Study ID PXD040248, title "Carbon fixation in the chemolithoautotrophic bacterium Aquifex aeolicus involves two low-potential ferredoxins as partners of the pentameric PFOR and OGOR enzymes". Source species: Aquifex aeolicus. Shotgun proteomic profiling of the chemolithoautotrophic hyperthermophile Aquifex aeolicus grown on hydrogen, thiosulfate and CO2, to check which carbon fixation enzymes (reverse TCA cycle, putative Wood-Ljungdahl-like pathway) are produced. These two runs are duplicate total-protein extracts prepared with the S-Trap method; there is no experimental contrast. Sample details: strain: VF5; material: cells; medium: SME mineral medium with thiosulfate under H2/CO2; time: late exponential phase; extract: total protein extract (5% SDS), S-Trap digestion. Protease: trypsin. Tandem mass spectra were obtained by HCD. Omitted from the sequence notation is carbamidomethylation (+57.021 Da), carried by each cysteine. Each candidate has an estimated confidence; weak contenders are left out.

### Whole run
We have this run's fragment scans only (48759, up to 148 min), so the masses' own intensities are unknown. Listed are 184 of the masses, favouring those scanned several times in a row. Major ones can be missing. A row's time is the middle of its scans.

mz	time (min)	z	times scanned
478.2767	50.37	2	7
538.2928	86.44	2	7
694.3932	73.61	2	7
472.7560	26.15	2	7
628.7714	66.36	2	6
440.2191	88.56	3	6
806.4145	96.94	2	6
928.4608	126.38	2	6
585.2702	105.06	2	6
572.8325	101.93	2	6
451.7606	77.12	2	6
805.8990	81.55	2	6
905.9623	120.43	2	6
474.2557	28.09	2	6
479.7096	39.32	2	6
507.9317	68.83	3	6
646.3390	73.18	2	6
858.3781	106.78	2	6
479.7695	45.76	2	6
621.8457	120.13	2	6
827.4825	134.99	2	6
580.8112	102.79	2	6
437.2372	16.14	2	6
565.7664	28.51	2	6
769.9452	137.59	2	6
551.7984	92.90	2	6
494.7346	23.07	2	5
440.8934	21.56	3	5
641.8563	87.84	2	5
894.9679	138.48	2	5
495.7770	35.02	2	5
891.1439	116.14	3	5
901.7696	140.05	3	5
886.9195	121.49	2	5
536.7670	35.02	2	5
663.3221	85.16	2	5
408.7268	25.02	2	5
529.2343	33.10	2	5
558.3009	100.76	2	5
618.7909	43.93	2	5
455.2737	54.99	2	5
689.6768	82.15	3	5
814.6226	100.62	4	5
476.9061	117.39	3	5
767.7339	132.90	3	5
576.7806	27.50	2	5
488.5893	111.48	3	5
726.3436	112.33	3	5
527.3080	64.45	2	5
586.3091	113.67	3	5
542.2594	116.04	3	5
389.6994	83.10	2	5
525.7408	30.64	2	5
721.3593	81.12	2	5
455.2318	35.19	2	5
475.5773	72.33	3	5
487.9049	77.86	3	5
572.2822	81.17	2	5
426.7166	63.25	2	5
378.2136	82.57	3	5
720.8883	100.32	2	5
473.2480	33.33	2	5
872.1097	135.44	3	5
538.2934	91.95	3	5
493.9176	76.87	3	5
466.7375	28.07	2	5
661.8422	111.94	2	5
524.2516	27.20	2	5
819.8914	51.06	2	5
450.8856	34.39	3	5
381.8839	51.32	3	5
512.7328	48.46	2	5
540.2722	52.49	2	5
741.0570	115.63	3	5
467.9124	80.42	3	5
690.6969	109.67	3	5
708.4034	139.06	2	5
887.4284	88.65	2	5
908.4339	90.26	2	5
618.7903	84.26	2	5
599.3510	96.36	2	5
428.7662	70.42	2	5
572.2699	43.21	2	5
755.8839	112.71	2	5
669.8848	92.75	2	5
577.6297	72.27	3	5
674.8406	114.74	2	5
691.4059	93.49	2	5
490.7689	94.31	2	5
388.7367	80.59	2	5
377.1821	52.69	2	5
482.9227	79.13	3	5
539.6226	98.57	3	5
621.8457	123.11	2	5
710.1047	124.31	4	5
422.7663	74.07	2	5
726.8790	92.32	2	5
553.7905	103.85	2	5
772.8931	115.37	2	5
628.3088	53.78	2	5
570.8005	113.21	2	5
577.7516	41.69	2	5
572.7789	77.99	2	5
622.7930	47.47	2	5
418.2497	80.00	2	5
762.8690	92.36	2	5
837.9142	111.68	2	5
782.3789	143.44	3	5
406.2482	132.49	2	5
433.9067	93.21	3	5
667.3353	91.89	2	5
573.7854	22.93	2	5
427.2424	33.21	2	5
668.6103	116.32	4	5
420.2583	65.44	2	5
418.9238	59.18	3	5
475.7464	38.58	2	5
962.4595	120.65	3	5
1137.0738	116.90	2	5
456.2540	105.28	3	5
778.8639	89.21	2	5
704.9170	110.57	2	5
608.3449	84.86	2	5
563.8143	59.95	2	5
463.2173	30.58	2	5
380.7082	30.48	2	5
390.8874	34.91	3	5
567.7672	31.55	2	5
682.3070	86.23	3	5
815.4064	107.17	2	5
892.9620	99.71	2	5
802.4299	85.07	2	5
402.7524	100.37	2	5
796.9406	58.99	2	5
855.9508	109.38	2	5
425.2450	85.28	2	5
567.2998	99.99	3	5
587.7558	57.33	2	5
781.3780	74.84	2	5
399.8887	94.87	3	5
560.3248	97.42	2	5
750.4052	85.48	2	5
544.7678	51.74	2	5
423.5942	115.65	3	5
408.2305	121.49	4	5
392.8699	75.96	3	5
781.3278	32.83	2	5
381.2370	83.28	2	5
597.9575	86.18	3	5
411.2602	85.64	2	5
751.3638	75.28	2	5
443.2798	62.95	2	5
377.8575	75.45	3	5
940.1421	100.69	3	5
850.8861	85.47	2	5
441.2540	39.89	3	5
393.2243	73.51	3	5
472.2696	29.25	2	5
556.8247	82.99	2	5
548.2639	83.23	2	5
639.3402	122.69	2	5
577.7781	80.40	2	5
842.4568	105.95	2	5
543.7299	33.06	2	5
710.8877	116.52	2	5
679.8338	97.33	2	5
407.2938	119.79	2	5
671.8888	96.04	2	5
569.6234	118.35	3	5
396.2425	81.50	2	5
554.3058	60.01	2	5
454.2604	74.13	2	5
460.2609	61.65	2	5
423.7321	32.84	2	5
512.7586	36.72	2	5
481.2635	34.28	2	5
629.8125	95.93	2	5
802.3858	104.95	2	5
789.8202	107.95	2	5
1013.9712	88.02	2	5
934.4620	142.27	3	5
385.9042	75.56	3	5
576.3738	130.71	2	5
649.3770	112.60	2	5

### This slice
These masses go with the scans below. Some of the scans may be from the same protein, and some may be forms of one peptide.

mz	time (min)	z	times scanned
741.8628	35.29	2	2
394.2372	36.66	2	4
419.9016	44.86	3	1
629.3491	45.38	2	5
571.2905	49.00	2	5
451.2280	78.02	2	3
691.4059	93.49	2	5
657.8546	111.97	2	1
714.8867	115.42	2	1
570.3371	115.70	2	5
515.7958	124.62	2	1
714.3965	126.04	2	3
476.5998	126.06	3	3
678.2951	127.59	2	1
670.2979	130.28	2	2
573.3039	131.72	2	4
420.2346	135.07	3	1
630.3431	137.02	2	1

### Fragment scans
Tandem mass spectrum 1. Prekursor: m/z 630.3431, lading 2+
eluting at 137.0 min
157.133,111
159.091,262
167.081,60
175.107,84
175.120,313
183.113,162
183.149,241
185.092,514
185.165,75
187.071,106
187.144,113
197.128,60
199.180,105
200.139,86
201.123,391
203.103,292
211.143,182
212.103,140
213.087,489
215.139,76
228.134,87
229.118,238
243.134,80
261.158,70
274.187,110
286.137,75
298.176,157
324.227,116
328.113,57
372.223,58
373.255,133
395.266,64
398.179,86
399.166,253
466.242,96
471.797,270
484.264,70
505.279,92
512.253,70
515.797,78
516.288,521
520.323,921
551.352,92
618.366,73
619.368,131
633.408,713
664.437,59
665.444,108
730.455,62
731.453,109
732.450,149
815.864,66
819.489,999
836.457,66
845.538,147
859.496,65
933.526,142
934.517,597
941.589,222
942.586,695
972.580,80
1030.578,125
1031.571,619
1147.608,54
Ions assigned: 159.091 = imm(W); 175.120 = y_1; 185.092 = int(DP-CO); 201.123 = a_2; 213.087 = int(DP); 229.118 = b_2; 261.158 = int(IF); 274.187 = y_2; 298.176 = a_3; 328.113 = int(DPN(+0.98)); 373.255 = y_3; 399.166 = int(PN(+0.98)W); 512.253 = int(PN(+0.98)WI); 516.288 = y_8²⁺; 520.323 = y_4; 633.408 = y_5; 819.489 = y_6; 934.517 = y_7; 1031.571 = y_8
Top hit: LDPN(+0.98)WIFVVR (98%)

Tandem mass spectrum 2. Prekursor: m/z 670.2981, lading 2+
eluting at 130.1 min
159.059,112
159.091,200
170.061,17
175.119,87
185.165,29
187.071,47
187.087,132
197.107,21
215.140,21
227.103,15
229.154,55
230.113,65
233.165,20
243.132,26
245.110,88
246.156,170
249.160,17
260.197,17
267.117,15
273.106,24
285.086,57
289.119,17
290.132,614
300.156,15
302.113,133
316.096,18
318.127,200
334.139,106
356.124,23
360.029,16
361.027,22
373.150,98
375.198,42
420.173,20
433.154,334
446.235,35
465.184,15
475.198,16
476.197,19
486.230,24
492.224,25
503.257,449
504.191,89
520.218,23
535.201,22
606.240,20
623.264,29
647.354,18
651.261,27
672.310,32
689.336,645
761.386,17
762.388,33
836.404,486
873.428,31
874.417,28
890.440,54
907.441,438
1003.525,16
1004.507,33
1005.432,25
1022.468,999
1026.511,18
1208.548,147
Ions assigned: 159.091 = imm(W); 175.119 = y_1; 187.071 = int(DA); 246.156 = y_2; 290.132 = a_2; 302.113 = int(WD); 318.127 = b_2; 334.139 = int(DAF); 373.150 = int(WDA); 375.198 = y_3; 433.154 = b_3; 446.235 = y_4; 476.197 = a_4; 486.230 = y_5-NH3; 503.257 = y_5; 504.191 = b_4; 520.218 = int(WDAF); 623.264 = a_5; 651.261 = b_5; 672.310 = y_6-NH3; 689.336 = y_6; 836.404 = y_7; 907.441 = y_8; 1022.468 = y_9; 1208.548 = y_10
Top hit: MWDAFWGAEAR (99%)

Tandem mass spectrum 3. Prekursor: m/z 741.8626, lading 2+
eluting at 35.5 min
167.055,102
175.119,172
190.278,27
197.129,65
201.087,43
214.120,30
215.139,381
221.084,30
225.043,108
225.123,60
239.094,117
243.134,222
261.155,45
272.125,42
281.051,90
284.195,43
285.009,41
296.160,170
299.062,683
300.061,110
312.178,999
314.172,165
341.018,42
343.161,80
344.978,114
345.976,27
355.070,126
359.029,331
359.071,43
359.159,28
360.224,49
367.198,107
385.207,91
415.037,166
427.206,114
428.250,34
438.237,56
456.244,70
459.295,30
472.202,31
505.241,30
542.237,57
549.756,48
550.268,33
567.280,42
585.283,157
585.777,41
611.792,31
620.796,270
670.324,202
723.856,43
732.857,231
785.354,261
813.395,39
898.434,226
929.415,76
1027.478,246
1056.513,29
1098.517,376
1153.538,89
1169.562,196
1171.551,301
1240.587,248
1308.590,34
Ions assigned: 175.119 = y_1; 201.087 = int(AE); 214.120 = int(AAA); 215.139 = a_2; 225.123 = b_2-H2O; 243.134 = b_2; 272.125 = int(AAE); 296.160 = b_3-H2O; 312.178 = y_2; 314.172 = b_3; 343.161 = int(AAAE); 367.198 = b_4-H2O; 385.207 = b_4; 427.206 = y_3; 428.250 = a_5; 438.237 = b_5-H2O; 456.244 = b_5; 505.241 = y_8-H2O²⁺; 542.237 = y_4; 549.756 = y_9²⁺; 567.280 = b_6-H2O; 585.283 = b_6; 611.792 = y_11-H2O²⁺; 620.796 = y_11²⁺; 670.324 = y_5; 732.857 = precursor-H2O²⁺; 785.354 = y_6; 813.395 = b_8; 898.434 = y_7; 1027.478 = y_8; 1056.513 = b_10; 1098.517 = y_9; 1153.538 = b_11-H2O; 1169.562 = y_10; 1171.551 = b_11; 1240.587 = y_11; 1308.590 = b_12
Top hit: EIAAAEIDKDDHR (99%)

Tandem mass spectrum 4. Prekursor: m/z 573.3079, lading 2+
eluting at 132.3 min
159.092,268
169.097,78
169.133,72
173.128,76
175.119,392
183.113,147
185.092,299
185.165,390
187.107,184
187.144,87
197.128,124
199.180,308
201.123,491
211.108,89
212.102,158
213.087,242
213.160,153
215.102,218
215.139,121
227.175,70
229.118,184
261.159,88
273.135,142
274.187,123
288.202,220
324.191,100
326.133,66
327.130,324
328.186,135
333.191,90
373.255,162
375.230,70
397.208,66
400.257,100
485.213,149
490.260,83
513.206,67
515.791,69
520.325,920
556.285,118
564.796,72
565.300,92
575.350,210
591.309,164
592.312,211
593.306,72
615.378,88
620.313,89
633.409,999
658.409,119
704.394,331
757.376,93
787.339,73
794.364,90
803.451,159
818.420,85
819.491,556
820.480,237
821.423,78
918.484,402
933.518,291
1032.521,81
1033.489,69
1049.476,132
Relative to scan 1, the neutral mass is about 114.07 Da lighter. Shared peaks include that scan's y_1, y_2, y_3, y_4, y_5 and y_6.
Ions assigned: 159.092 = imm(W); 175.119 = y_1; 185.092 = a_2; 213.087 = b_2; 274.187 = y_2; 327.130 = b_3; 373.255 = y_3; 485.213 = a_4; 513.206 = b_4; 515.791 = y_8²⁺; 520.325 = y_4; 564.796 = precursor-NH3²⁺; 565.300 = precursor-NH3²⁺ isotope; 633.409 = y_5; 819.491 = y_6
Top hit: DPNWIFVVR (99%)

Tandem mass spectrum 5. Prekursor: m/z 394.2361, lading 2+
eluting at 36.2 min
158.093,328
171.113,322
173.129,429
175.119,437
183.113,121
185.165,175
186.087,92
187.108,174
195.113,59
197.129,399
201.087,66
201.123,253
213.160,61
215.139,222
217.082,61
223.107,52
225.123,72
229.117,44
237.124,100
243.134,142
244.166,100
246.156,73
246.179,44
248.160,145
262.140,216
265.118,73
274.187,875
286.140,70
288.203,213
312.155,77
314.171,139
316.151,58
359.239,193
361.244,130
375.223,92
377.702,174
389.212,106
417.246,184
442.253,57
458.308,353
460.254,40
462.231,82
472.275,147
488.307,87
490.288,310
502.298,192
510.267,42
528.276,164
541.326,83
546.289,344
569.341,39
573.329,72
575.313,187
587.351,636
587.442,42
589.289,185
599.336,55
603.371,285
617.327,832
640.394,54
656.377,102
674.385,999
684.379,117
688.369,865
Ions assigned: 158.093 = y_1-NH3; 173.129 = a_2; 175.119 = y_1; 183.113 = b_2-H2O; 201.123 = b_2; 246.156 = y_2; 312.155 = b_3-H2O; 316.151 = int(SEV); 359.239 = y_3; 458.308 = y_4; 569.341 = y_5-H2O; 587.351 = y_5; 656.377 = y_6-H2O; 674.385 = y_6
Top hit: LSEVIAR (99%)
Probable second peptide in the scan: VADIDVR (2+, m/z 394.22): 171.113 = b_2; 274.187 = y_2; 286.140 = b_3; 389.212 = y_3; 502.298 = y_4; 617.327 = y_5

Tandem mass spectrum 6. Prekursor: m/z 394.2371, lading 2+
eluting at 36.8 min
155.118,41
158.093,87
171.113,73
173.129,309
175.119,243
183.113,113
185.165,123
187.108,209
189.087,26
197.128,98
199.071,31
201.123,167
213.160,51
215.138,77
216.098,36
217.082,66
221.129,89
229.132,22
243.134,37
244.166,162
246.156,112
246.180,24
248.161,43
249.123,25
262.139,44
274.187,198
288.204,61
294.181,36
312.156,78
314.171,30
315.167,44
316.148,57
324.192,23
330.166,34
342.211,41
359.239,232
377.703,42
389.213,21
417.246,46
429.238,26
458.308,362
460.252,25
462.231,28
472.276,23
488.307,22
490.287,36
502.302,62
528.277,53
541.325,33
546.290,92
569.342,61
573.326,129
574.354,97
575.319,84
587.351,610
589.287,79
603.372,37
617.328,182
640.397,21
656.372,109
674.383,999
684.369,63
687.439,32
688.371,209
The same precursor as scan 5. Recurring here: that scan's b_2, y_1, y_2, y_3, y_4, y_5 and y_6.
Ions assigned: 158.093 = y_1-NH3; 173.129 = a_2; 175.119 = y_1; 183.113 = b_2-H2O; 185.165 = int(VI-CO); 189.087 = int(SE-CO); 199.071 = int(SE-H2O); 201.123 = b_2; 213.160 = int(VI); 217.082 = int(SE); 229.132 = y_2-NH3; 246.156 = y_2; 294.181 = y_5²⁺; 312.156 = b_3-H2O; 316.148 = int(SEV); 330.166 = b_3; 342.211 = y_3-NH3; 359.239 = y_3; 429.238 = b_4; 458.308 = y_4; 569.342 = y_5-H2O; 587.351 = y_5; 656.372 = y_6-H2O; 674.383 = y_6
Top hit: LSEVIAR (99%)

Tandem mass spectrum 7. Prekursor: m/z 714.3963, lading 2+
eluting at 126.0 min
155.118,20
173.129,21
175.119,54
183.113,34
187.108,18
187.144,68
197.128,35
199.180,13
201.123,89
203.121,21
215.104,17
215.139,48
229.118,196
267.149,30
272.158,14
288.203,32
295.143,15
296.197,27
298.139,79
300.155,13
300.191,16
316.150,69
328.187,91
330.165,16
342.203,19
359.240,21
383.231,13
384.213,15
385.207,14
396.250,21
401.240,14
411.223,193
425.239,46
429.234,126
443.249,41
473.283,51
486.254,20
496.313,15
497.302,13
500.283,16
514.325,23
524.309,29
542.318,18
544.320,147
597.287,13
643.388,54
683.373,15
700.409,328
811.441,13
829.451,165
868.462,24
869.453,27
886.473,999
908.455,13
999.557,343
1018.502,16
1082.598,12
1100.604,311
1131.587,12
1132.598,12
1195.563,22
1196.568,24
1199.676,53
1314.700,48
Ions assigned: 175.119 = y_1; 187.108 = int(DV-CO); 187.144 = int(TL-CO); 197.128 = int(TL-H2O); 201.123 = a_2; 215.104 = int(DV); 215.139 = int(TL); 229.118 = b_2; 272.158 = int(TLG); 288.203 = y_2; 298.139 = int(DVT-H2O); 300.155 = int(LGE); 300.191 = a_3; 316.150 = int(DVT); 328.187 = b_3; 359.240 = y_3; 401.240 = a_4; 411.223 = b_4-H2O; 429.234 = b_4; 473.283 = y_4; 500.283 = y_10²⁺; 514.325 = a_5; 524.309 = b_5-H2O; 542.318 = b_5; 544.320 = y_5; 643.388 = y_6; 700.409 = y_7; 811.441 = y_8-H2O; 829.451 = y_8; 868.462 = y_9-H2O; 869.453 = y_9-NH3; 886.473 = y_9; 999.557 = y_10; 1082.598 = y_11-H2O; 1100.604 = y_11; 1199.676 = y_12; 1314.700 = y_13
Top hit: IDVTLGEGVANALR (99%)

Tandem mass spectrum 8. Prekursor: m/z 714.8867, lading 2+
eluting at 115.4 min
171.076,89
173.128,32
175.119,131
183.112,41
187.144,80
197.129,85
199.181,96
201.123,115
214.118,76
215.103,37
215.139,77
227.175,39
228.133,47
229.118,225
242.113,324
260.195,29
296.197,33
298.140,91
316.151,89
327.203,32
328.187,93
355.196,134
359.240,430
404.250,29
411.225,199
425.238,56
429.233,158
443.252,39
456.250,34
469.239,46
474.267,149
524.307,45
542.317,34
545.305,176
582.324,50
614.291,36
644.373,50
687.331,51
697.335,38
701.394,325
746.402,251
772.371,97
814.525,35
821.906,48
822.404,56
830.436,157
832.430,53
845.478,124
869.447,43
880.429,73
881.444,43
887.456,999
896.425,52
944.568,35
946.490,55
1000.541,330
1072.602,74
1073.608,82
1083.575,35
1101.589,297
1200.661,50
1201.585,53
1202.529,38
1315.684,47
Against scan 7, the neutral mass is about 0.98 Da heavier. Shared peaks include scan 7's b_2, b_3, b_4, b_5, y_1 and y_3. Moved by the same mass: scan 7's y_4 to 474.267, y_5 to 545.305, y_6 to 644.373, y_7 to 701.394, y_8 to 830.436.
Ions assigned: 175.119 = y_1; 187.144 = int(TL-CO); 197.129 = int(TL-H2O); 201.123 = a_2; 215.103 = int(DV); 215.139 = int(TL); 228.133 = int(GVA); 229.118 = b_2; 298.140 = int(DVT-H2O); 316.151 = int(DVT); 328.187 = b_3; 359.240 = y_3; 411.225 = b_4-H2O; 429.233 = b_4; 474.267 = y_4; 524.307 = b_5-H2O; 542.317 = b_5; 545.305 = y_5; 644.373 = y_6; 701.394 = y_7; 830.436 = y_8; 869.447 = y_9-H2O; 887.456 = y_9; 1000.541 = y_10; 1083.575 = y_11-H2O; 1101.589 = y_11; 1200.661 = y_12; 1315.684 = y_13
Top hit: IDVTLGEGVAN(+0.98)ALR (99%)

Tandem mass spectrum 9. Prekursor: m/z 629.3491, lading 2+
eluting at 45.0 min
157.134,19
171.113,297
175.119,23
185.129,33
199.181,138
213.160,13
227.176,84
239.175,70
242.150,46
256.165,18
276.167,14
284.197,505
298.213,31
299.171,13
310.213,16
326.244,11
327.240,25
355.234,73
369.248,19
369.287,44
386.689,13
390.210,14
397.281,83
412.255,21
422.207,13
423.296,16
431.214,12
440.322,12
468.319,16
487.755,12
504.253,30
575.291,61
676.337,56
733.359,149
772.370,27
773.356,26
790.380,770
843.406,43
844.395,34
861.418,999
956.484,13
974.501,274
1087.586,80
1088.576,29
Ions assigned: 157.134 = int(IA-CO); 171.113 = b_2; 175.119 = y_1; 185.129 = int(IA); 199.181 = int(LI-CO); 213.160 = int(VL); 227.176 = int(LI); 242.150 = int(IAG); 276.167 = y_2; 284.197 = b_3; 298.213 = int(LIA); 299.171 = int(IAGG); 326.244 = int(VLI); 355.234 = int(LIAG); 369.287 = a_4; 386.689 = y_8-H2O²⁺; 390.210 = y_3; 397.281 = b_4; 422.207 = y_9-H2O²⁺; 431.214 = y_9²⁺; 440.322 = a_5; 468.319 = b_5; 487.755 = y_10²⁺; 504.253 = y_4; 575.291 = y_5; 676.337 = y_6; 733.359 = y_7; 772.370 = y_8-H2O; 773.356 = y_8-NH3; 790.380 = y_8; 843.406 = y_9-H2O; 844.395 = y_9-NH3; 861.418 = y_9; 956.484 = y_10-H2O; 974.501 = y_10; 1087.586 = y_11
Top hit: AVLIAGGTANNTR (99%)

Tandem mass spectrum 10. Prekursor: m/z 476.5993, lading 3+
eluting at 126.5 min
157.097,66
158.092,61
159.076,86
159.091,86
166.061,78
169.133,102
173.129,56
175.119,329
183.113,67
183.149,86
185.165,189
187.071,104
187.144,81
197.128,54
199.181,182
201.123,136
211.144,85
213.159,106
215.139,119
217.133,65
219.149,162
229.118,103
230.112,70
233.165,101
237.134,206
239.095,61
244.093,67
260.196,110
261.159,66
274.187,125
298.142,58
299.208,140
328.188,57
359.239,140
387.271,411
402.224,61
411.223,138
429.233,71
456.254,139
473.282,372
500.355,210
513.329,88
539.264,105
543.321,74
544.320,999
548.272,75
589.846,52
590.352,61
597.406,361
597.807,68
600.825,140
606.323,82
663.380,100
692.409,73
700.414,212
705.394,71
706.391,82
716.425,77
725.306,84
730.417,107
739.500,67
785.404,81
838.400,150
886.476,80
The same neutral mass as scan 7, at another charge and at about the same time. Shared peaks include that scan's b_3, b_4, y_1, y_3, y_4, y_5, y_7 and y_9.
Ions assigned: 158.092 = y_1-NH3; 175.119 = y_1; 201.123 = a_2; 229.118 = b_2; 244.093 = int(GEG); 328.188 = b_3; 359.239 = y_3; 411.223 = b_4-H2O; 429.233 = b_4; 456.254 = y_4-NH3; 473.282 = y_4; 544.320 = y_5; 700.414 = y_7; 785.404 = b_8; 886.476 = y_9
Top hit: IDVTLGEGVANALR (99%)
Probable second peptide in the scan: VHTEEEIKEVLPLLVR (4+, m/z 476.78): 237.134 = b_2; 274.187 = y_2; 387.271 = y_3; 500.355 = y_4; 597.406 = y_5; 725.306 = b_6

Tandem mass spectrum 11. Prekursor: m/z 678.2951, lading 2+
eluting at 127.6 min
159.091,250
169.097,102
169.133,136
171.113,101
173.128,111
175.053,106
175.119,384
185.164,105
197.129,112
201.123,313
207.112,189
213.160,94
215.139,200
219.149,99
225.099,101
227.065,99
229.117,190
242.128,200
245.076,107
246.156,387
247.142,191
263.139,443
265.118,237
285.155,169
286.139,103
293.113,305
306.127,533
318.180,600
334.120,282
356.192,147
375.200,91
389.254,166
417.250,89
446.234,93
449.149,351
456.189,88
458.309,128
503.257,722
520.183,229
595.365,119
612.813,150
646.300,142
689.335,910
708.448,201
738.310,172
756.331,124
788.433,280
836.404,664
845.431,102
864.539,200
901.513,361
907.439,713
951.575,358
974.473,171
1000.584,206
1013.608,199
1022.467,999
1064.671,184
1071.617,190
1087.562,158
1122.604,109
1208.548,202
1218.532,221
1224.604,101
Compared with scan 2, this peptide measures about 15.99 Da heavier. Shared peaks include scan 2's y_3, y_4, y_5, y_6, y_7, y_8, y_9 and y_10. Shifted by that mass: that scan's b_2 to 334.120, b_3 to 449.149, b_4 to 520.183.
Ions assigned: 159.091 = imm(W); 175.119 = y_1; 246.156 = y_2; 306.127 = a_2; 334.120 = b_2; 375.200 = y_3; 446.234 = y_4; 449.149 = b_3; 456.189 = b_4-CH4SO; 503.257 = y_5; 520.183 = b_4; 646.300 = precursor-CH4SO²⁺; 689.335 = y_6; 836.404 = y_7; 907.439 = y_8; 1022.467 = y_9; 1208.548 = y_10
Top hit: M(+15.99)WDAFWGAEAR (99%)

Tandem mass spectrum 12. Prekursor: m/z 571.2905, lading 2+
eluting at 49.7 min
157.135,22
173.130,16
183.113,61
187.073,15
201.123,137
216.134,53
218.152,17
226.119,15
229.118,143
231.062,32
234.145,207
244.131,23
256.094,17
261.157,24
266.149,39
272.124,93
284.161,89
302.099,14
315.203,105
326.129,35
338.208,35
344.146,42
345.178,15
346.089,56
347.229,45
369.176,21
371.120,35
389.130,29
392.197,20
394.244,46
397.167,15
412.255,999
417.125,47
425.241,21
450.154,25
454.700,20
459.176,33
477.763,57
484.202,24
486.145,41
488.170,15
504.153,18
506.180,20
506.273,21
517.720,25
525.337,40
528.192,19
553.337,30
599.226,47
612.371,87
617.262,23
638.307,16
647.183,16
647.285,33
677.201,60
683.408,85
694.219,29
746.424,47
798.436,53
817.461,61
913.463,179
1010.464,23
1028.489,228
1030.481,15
Ions assigned: 187.073 = int(DA); 201.123 = a_2; 218.152 = y_2; 229.118 = b_2; 231.062 = int(DD); 266.149 = int(PPA); 302.099 = int(DDA); 315.203 = y_3; 344.146 = b_3; 346.089 = int(DDD); 389.130 = int(DDAS); 394.244 = y_4-H2O; 412.255 = y_4; 417.125 = int(DDDA); 459.176 = b_4; 525.337 = y_5; 599.226 = b_6-H2O; 612.371 = y_6; 683.408 = y_7; 798.436 = y_8; 913.463 = y_9; 1028.489 = y_10
Top hit: IDDDASIPPAK (99%)

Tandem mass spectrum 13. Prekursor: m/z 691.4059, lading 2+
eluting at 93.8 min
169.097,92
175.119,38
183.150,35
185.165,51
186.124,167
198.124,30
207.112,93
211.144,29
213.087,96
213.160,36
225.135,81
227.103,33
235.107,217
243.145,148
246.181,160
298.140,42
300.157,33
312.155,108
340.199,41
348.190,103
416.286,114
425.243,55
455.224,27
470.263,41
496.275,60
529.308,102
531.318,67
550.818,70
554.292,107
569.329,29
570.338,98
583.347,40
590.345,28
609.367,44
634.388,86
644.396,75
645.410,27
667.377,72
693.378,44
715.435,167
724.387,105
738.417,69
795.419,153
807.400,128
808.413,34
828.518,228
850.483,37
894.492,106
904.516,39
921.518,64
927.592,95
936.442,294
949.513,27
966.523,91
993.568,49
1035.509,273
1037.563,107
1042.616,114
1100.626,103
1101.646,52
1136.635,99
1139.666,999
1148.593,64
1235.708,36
Ions assigned: 185.165 = int(VL-CO); 186.124 = int(GK); 213.087 = int(PD); 213.160 = int(VL); 225.135 = b_3-H2O; 243.145 = b_3; 246.181 = y_2; 300.157 = int(ALD); 312.155 = int(PDV); 340.199 = b_4; 416.286 = y_4; 425.243 = int(PDVL); 455.224 = b_5; 496.275 = int(PDVLA); 531.318 = y_5; 554.292 = b_6; 570.338 = y_11²⁺; 634.388 = y_12²⁺; 644.396 = y_6; 667.377 = b_7; 715.435 = y_7; 738.417 = b_8; 828.518 = y_8; 927.592 = y_9; 949.513 = b_10-NH3; 966.523 = b_10; 1037.563 = b_11; 1042.616 = y_10; 1136.635 = b_12; 1139.666 = y_11; 1235.708 = b_13
Top hit: GGKPDVLALDAVVK (99%)

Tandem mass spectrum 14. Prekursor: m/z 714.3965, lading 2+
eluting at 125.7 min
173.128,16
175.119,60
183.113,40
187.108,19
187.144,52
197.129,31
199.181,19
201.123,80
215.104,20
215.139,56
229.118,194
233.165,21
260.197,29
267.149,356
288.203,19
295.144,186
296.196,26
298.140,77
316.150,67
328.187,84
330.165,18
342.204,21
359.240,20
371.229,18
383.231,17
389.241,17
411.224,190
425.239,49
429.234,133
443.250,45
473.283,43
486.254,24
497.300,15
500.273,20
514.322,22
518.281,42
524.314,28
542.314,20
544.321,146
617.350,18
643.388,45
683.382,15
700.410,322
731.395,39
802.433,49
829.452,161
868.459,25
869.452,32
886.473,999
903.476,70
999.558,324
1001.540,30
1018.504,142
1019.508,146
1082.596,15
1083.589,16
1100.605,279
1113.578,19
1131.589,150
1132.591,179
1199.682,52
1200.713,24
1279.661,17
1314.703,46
The same precursor as scan 7 and at about the same time. Recurring here: that scan's y_6, y_7, y_8, y_9, y_10, y_11, y_12 and y_13.
Ions assigned: 175.119 = y_1; 187.108 = int(DV-CO); 187.144 = int(TL-CO); 197.129 = int(TL-H2O); 201.123 = a_2; 215.104 = int(DV); 215.139 = int(TL); 229.118 = b_2; 288.203 = y_2; 298.140 = int(DVT-H2O); 316.150 = int(DVT); 328.187 = b_3; 359.240 = y_3; 371.229 = int(VTLG); 411.224 = b_4-H2O; 429.234 = b_4; 473.283 = y_4; 514.322 = a_5; 542.314 = b_5; 544.321 = y_5; 643.388 = y_6; 683.382 = y_7-NH3; 700.410 = y_7; 829.452 = y_8; 868.459 = y_9-H2O; 869.452 = y_9-NH3; 886.473 = y_9; 999.558 = y_10; 1082.596 = y_11-H2O; 1083.589 = y_11-NH3; 1100.605 = y_11; 1199.682 = y_12; 1314.703 = y_13
Top hit: IDVTLGEGVANALR (99%)
Probable second peptide in the scan: FFLDTANVEEIK (2+, m/z 713.37): 260.197 = y_2; 295.144 = b_2; 389.241 = y_3; 518.281 = y_4; 617.350 = y_5; 731.395 = y_6; 802.433 = y_7; 903.476 = y_8; 1018.504 = y_9; 1131.589 = y_10

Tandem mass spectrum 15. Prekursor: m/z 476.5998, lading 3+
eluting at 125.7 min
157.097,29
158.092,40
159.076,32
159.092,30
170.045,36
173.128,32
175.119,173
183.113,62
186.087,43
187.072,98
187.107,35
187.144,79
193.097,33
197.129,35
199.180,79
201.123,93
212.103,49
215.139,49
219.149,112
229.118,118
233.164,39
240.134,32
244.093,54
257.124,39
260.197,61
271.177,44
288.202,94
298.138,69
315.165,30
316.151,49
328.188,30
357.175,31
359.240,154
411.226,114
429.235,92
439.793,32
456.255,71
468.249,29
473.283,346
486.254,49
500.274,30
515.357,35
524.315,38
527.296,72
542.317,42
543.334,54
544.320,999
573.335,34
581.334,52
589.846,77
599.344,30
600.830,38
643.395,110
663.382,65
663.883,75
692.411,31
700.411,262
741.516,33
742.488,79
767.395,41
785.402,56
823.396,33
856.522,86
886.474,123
Same neutral mass as scan 7, in a different charge state and at about the same time. Recurring here: scan 7's y_1, y_2, y_3, y_4, y_5, y_6, y_7 and y_9.
Ions assigned: 157.097 = int(GV); 158.092 = y_1-NH3; 159.076 = int(GE-CO); 175.119 = y_1; 186.087 = int(AN); 187.072 = int(GE); 187.144 = int(TL-CO); 197.129 = int(TL-H2O); 201.123 = a_2; 215.139 = int(TL); 229.118 = b_2; 244.093 = int(GEG); 257.124 = int(ANA); 271.177 = y_2-NH3; 288.202 = y_2; 298.138 = int(DVT-H2O); 316.151 = int(DVT); 328.188 = b_3; 357.175 = int(LGEG); 359.240 = y_3; 411.226 = b_4-H2O; 429.235 = b_4; 456.255 = y_4-NH3; 473.283 = y_4; 527.296 = y_5-NH3; 542.317 = b_5; 544.320 = y_5; 581.334 = b_6-H2O; 599.344 = b_6; 643.395 = y_6; 700.411 = y_7; 767.395 = b_8-H2O; 785.402 = b_8; 886.474 = y_9
Top hit: IDVTLGEGVANALR (99%)

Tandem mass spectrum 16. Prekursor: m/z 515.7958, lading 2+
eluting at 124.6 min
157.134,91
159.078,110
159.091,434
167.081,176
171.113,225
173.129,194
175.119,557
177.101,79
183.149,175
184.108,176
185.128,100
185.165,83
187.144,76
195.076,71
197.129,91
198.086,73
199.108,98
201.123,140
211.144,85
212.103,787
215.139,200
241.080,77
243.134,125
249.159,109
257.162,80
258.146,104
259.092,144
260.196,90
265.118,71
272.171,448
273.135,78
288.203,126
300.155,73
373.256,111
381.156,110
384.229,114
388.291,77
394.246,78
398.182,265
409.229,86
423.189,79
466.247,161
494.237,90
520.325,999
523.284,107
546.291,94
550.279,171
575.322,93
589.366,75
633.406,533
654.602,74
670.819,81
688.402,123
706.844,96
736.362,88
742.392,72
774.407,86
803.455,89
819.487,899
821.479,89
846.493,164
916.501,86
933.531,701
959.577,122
Relative to scan 4, this peptide measures about 115.02 Da lighter. Shared peaks include scan 4's y_1, y_3, y_4, y_5 and y_6. Moved by the same mass: scan 4's b_3 to 212.103 (b_2 here), b_4 to 398.182 (b_3 here).
Ions assigned: 159.091 = imm(W); 175.119 = y_1; 184.108 = a_2; 195.076 = b_2-NH3; 212.103 = b_2; 257.162 = y_2-NH3; 373.256 = y_3; 381.156 = b_3-NH3; 398.182 = b_3; 494.237 = b_4-NH3; 520.325 = y_4; 633.406 = y_5; 819.487 = y_6; 916.501 = y_7-NH3; 933.531 = y_7
Top hit: PNWIFVVR (99%)

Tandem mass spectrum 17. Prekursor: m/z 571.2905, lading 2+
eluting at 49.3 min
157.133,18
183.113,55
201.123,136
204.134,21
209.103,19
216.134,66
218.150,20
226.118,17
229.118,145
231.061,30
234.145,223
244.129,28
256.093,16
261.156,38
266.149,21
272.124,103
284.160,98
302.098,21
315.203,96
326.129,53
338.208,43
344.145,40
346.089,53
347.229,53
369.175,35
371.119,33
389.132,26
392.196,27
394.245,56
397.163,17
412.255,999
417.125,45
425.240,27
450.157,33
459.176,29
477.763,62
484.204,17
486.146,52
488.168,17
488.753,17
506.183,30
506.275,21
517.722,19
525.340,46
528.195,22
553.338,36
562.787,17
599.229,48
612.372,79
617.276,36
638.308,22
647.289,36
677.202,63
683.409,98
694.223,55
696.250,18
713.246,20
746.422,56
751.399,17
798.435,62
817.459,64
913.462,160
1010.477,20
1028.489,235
The same precursor as scan 12 and at about the same time. Recurring here: that scan's y_3, y_4, y_5, y_6, y_7, y_8, y_9 and y_10.
Ions assigned: 201.123 = a_2; 218.150 = y_2; 229.118 = b_2; 231.061 = int(DD); 266.149 = int(PPA); 302.098 = int(DDA); 315.203 = y_3; 344.145 = b_3; 346.089 = int(DDD); 389.132 = int(DDAS); 394.245 = y_4-H2O; 412.255 = y_4; 417.125 = int(DDDA); 459.176 = b_4; 525.340 = y_5; 599.229 = b_6-H2O; 612.372 = y_6; 683.409 = y_7; 798.435 = y_8; 913.462 = y_9; 1010.477 = y_10-H2O; 1028.489 = y_10
Top hit: IDDDASIPPAK (99%)

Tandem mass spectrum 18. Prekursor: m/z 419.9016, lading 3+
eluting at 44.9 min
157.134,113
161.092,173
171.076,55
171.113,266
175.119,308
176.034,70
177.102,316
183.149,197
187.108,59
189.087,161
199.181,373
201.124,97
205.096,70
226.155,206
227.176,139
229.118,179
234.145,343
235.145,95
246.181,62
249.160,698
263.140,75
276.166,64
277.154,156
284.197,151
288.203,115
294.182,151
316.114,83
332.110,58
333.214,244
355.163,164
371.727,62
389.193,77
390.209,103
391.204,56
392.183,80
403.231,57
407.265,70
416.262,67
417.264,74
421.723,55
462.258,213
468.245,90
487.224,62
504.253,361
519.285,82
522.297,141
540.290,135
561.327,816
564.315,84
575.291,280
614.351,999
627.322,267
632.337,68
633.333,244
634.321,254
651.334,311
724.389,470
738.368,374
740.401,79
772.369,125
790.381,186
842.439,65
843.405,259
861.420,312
Same neutral mass as scan 9, at another charge and at about the same time. Recurring here: that scan's b_3, y_1, y_2, y_3, y_4, y_5, y_8 and y_9.
Ions assigned: 171.113 = b_2; 175.119 = y_1; 276.166 = y_2; 284.197 = b_3; 390.209 = y_3; 487.224 = y_4-NH3; 504.253 = y_4; 575.291 = y_5; 772.369 = y_8-H2O; 790.381 = y_8; 843.405 = y_9-H2O; 861.420 = y_9
Top hit: AVLIAGGTANNTR (99%)
Probable second peptide in the scan: LYVEVSK (2+, m/z 419.24): 234.145 = y_2; 277.154 = b_2; 333.214 = y_3; 462.258 = y_4; 561.327 = y_5; 724.389 = y_6

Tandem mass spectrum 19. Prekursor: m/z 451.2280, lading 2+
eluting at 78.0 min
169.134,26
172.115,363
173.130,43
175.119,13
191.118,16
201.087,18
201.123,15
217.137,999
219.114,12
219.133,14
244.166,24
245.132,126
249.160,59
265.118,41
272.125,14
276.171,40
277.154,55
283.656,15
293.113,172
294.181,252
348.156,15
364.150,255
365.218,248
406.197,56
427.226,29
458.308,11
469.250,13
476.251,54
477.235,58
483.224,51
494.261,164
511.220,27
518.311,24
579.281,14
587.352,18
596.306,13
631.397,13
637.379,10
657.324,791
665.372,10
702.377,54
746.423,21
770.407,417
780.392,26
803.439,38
Ions assigned: 191.118 = int(AF-CO); 201.087 = int(EA); 217.137 = a_2; 219.114 = int(AF); 245.132 = b_2; 265.118 = int(YE-CO); 276.171 = y_2-H2O; 277.154 = y_2-NH3; 293.113 = int(YE); 294.181 = y_2; 348.156 = int(EAF); 364.150 = int(YEA); 365.218 = y_3; 406.197 = int(LYE); 476.251 = y_4-H2O; 477.235 = y_4-NH3; 494.261 = y_4; 511.220 = int(YEAF); 657.324 = y_5; 770.407 = y_6
Top hit: MLYEAFK (99%)
Probable second peptide in the scan: VGDIVMIR (2+, m/z 451.76): 175.119 = y_1; 272.125 = b_3; 518.311 = y_4; 631.397 = y_5; 746.423 = y_6; 803.439 = y_7

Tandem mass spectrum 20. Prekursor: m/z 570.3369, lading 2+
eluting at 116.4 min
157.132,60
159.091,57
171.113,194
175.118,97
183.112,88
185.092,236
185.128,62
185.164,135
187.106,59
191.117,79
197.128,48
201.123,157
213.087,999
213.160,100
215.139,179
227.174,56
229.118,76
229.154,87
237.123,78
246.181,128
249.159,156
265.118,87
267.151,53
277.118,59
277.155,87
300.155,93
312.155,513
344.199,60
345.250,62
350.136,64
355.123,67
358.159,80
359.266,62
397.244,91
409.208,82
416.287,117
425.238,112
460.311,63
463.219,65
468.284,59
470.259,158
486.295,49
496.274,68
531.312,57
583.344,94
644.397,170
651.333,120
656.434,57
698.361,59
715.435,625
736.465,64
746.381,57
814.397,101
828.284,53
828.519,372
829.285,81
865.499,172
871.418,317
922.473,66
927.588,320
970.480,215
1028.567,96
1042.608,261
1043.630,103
Against scan 13, the neutral mass is about 242.14 Da lighter. Shared peaks include that scan's y_2, y_4, y_5, y_6, y_7, y_8, y_9 and y_10. Moved by the same mass: that scan's b_5 to 213.087 (b_2 here), b_6 to 312.155 (b_3 here), b_7 to 425.238 (b_4 here), b_8 to 496.274 (b_5 here).
Ions assigned: 157.132 = int(LA-CO); 171.113 = int(AV); 185.092 = a_2; 185.128 = int(LA); 185.164 = int(VL-CO); 201.123 = int(LD-CO); 213.087 = b_2; 213.160 = int(VL); 229.118 = int(LD); 229.154 = y_2-NH3; 246.181 = y_2; 300.155 = int(ALD); 312.155 = b_3; 345.250 = y_3; 397.244 = a_4; 416.287 = y_4; 425.238 = b_4; 468.284 = a_5; 496.274 = b_5; 531.312 = y_5; 644.397 = y_6; 715.435 = y_7; 828.519 = y_8; 927.588 = y_9; 1042.608 = y_10
Top hit: PDVLALDAVVK (99%)

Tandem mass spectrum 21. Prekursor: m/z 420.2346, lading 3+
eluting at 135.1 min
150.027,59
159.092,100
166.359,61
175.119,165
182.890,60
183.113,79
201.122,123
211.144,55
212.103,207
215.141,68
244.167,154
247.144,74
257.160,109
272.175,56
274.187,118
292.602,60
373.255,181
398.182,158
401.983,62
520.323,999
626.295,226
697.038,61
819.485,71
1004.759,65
Compared with scan 1, this peptide measures about 0.99 Da lighter. Recurring here: that scan's y_1, y_2, y_3, y_4 and y_6.
Ions assigned: 159.092 = imm(W); 175.119 = y_1; 201.122 = a_2; 212.103 = int(PN); 247.144 = int(FV); 257.160 = y_2-NH3; 274.187 = y_2; 373.255 = y_3; 398.182 = int(PNW); 520.323 = y_4; 626.295 = b_5; 819.485 = y_6
Top hit: LDPNWIFVVR (99%)

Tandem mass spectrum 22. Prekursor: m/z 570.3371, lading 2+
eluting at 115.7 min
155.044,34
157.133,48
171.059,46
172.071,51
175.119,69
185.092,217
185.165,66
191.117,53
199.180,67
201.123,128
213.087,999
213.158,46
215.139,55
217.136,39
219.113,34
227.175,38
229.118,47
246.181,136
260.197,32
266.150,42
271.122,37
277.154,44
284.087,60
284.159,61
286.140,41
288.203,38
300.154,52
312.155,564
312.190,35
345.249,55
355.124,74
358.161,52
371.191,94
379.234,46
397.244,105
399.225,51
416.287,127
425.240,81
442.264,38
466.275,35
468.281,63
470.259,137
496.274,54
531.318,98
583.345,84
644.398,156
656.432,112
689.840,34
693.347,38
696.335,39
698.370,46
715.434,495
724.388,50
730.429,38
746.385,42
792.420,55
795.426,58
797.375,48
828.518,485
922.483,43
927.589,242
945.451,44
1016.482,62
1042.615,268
The same precursor as scan 20. The peaks in common include that scan's y_3, y_4, y_5, y_6, y_7, y_8, y_9 and y_10.
Ions assigned: 185.092 = a_2; 185.165 = int(VL-CO); 201.123 = int(LD-CO); 213.087 = b_2; 213.158 = int(VL); 229.118 = int(LD); 246.181 = y_2; 284.159 = a_3; 286.140 = int(DAV); 300.154 = int(ALD); 312.155 = b_3; 345.249 = y_3; 371.191 = int(ALDA); 397.244 = a_4; 399.225 = int(DVLA); 416.287 = y_4; 425.240 = b_4; 468.281 = a_5; 496.274 = b_5; 531.318 = y_5; 644.398 = y_6; 715.434 = y_7; 724.388 = b_7; 795.426 = b_8; 828.518 = y_8; 927.589 = y_9; 1042.615 = y_10
Top hit: PDVLALDAVVK (99%)

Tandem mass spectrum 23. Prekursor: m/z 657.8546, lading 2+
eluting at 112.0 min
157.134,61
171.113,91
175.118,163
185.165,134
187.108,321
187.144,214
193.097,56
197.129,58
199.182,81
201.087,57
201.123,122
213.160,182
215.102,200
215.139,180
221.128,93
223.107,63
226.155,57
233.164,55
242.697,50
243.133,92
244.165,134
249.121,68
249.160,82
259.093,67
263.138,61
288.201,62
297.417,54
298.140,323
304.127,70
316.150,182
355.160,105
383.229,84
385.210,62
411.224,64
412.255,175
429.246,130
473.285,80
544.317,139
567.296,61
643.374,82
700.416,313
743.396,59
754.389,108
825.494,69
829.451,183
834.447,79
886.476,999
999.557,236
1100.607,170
Relative to scan 10, this peptide measures about 113.08 Da lighter. Shared peaks include that scan's y_1, y_4, y_5, y_7 and y_9. Shifted by that mass: scan 10's b_3 to 215.102 (b_2 here), b_4 to 316.150 (b_3 here).
Ions assigned: 171.113 = int(LG); 175.118 = y_1; 187.108 = a_2; 187.144 = int(TL-CO); 197.129 = int(TL-H2O); 201.123 = int(VT); 215.102 = b_2; 215.139 = int(TL); 288.201 = y_2; 298.140 = b_3-H2O; 316.150 = b_3; 411.224 = b_4-H2O; 473.285 = y_4; 544.317 = y_5; 700.416 = y_7; 829.451 = y_8; 886.476 = y_9; 999.557 = y_10; 1100.607 = y_11
Top hit: DVTLGEGVANALR (99%)

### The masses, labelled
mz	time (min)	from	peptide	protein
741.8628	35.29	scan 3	EIAAAEIDKDDHR	sucC1
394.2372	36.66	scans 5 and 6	LSEVIAR	sucC1
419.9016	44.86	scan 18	AVLIAGGTANNTR	sucC1
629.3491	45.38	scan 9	AVLIAGGTANNTR	sucC1
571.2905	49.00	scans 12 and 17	IDDDASIPPAK	sucC1
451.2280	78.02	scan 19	MLYEAFK	sucC1
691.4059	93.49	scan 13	GGKPDVLALDAVVK	sucC1
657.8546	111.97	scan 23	DVTLGEGVANALR	sucC1
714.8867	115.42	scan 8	IDVTLGEGVAN(+0.98)ALR	sucC1
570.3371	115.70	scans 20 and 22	PDVLALDAVVK	sucC1
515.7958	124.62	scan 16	PNWIFVVR	sucC1
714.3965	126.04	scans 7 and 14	IDVTLGEGVANALR	sucC1
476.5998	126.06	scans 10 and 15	IDVTLGEGVANALR	sucC1
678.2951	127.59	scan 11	M(+15.99)WDAFWGAEAR	sucC1
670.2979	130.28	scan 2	MWDAFWGAEAR	sucC1
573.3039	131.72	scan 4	DPNWIFVVR	sucC1
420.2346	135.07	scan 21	LDPNWIFVVR	sucC1
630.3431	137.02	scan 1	LDPN(+0.98)WIFVVR	sucC1

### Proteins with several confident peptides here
- Scans 1, 2, 3, 4, 5, 6, 7, 8, 9, 10, 11, 12, 13, 14, 15, 16, 17, 18, 19, 20, 21, 22 and 23: 13 peptides of Succinyl-CoA ligase beta subunit (sucC1, O67330). These scans cover residues 170-187, 200-224, 240-252, 319-345, 353-362 and 374-380 of its 436 residues.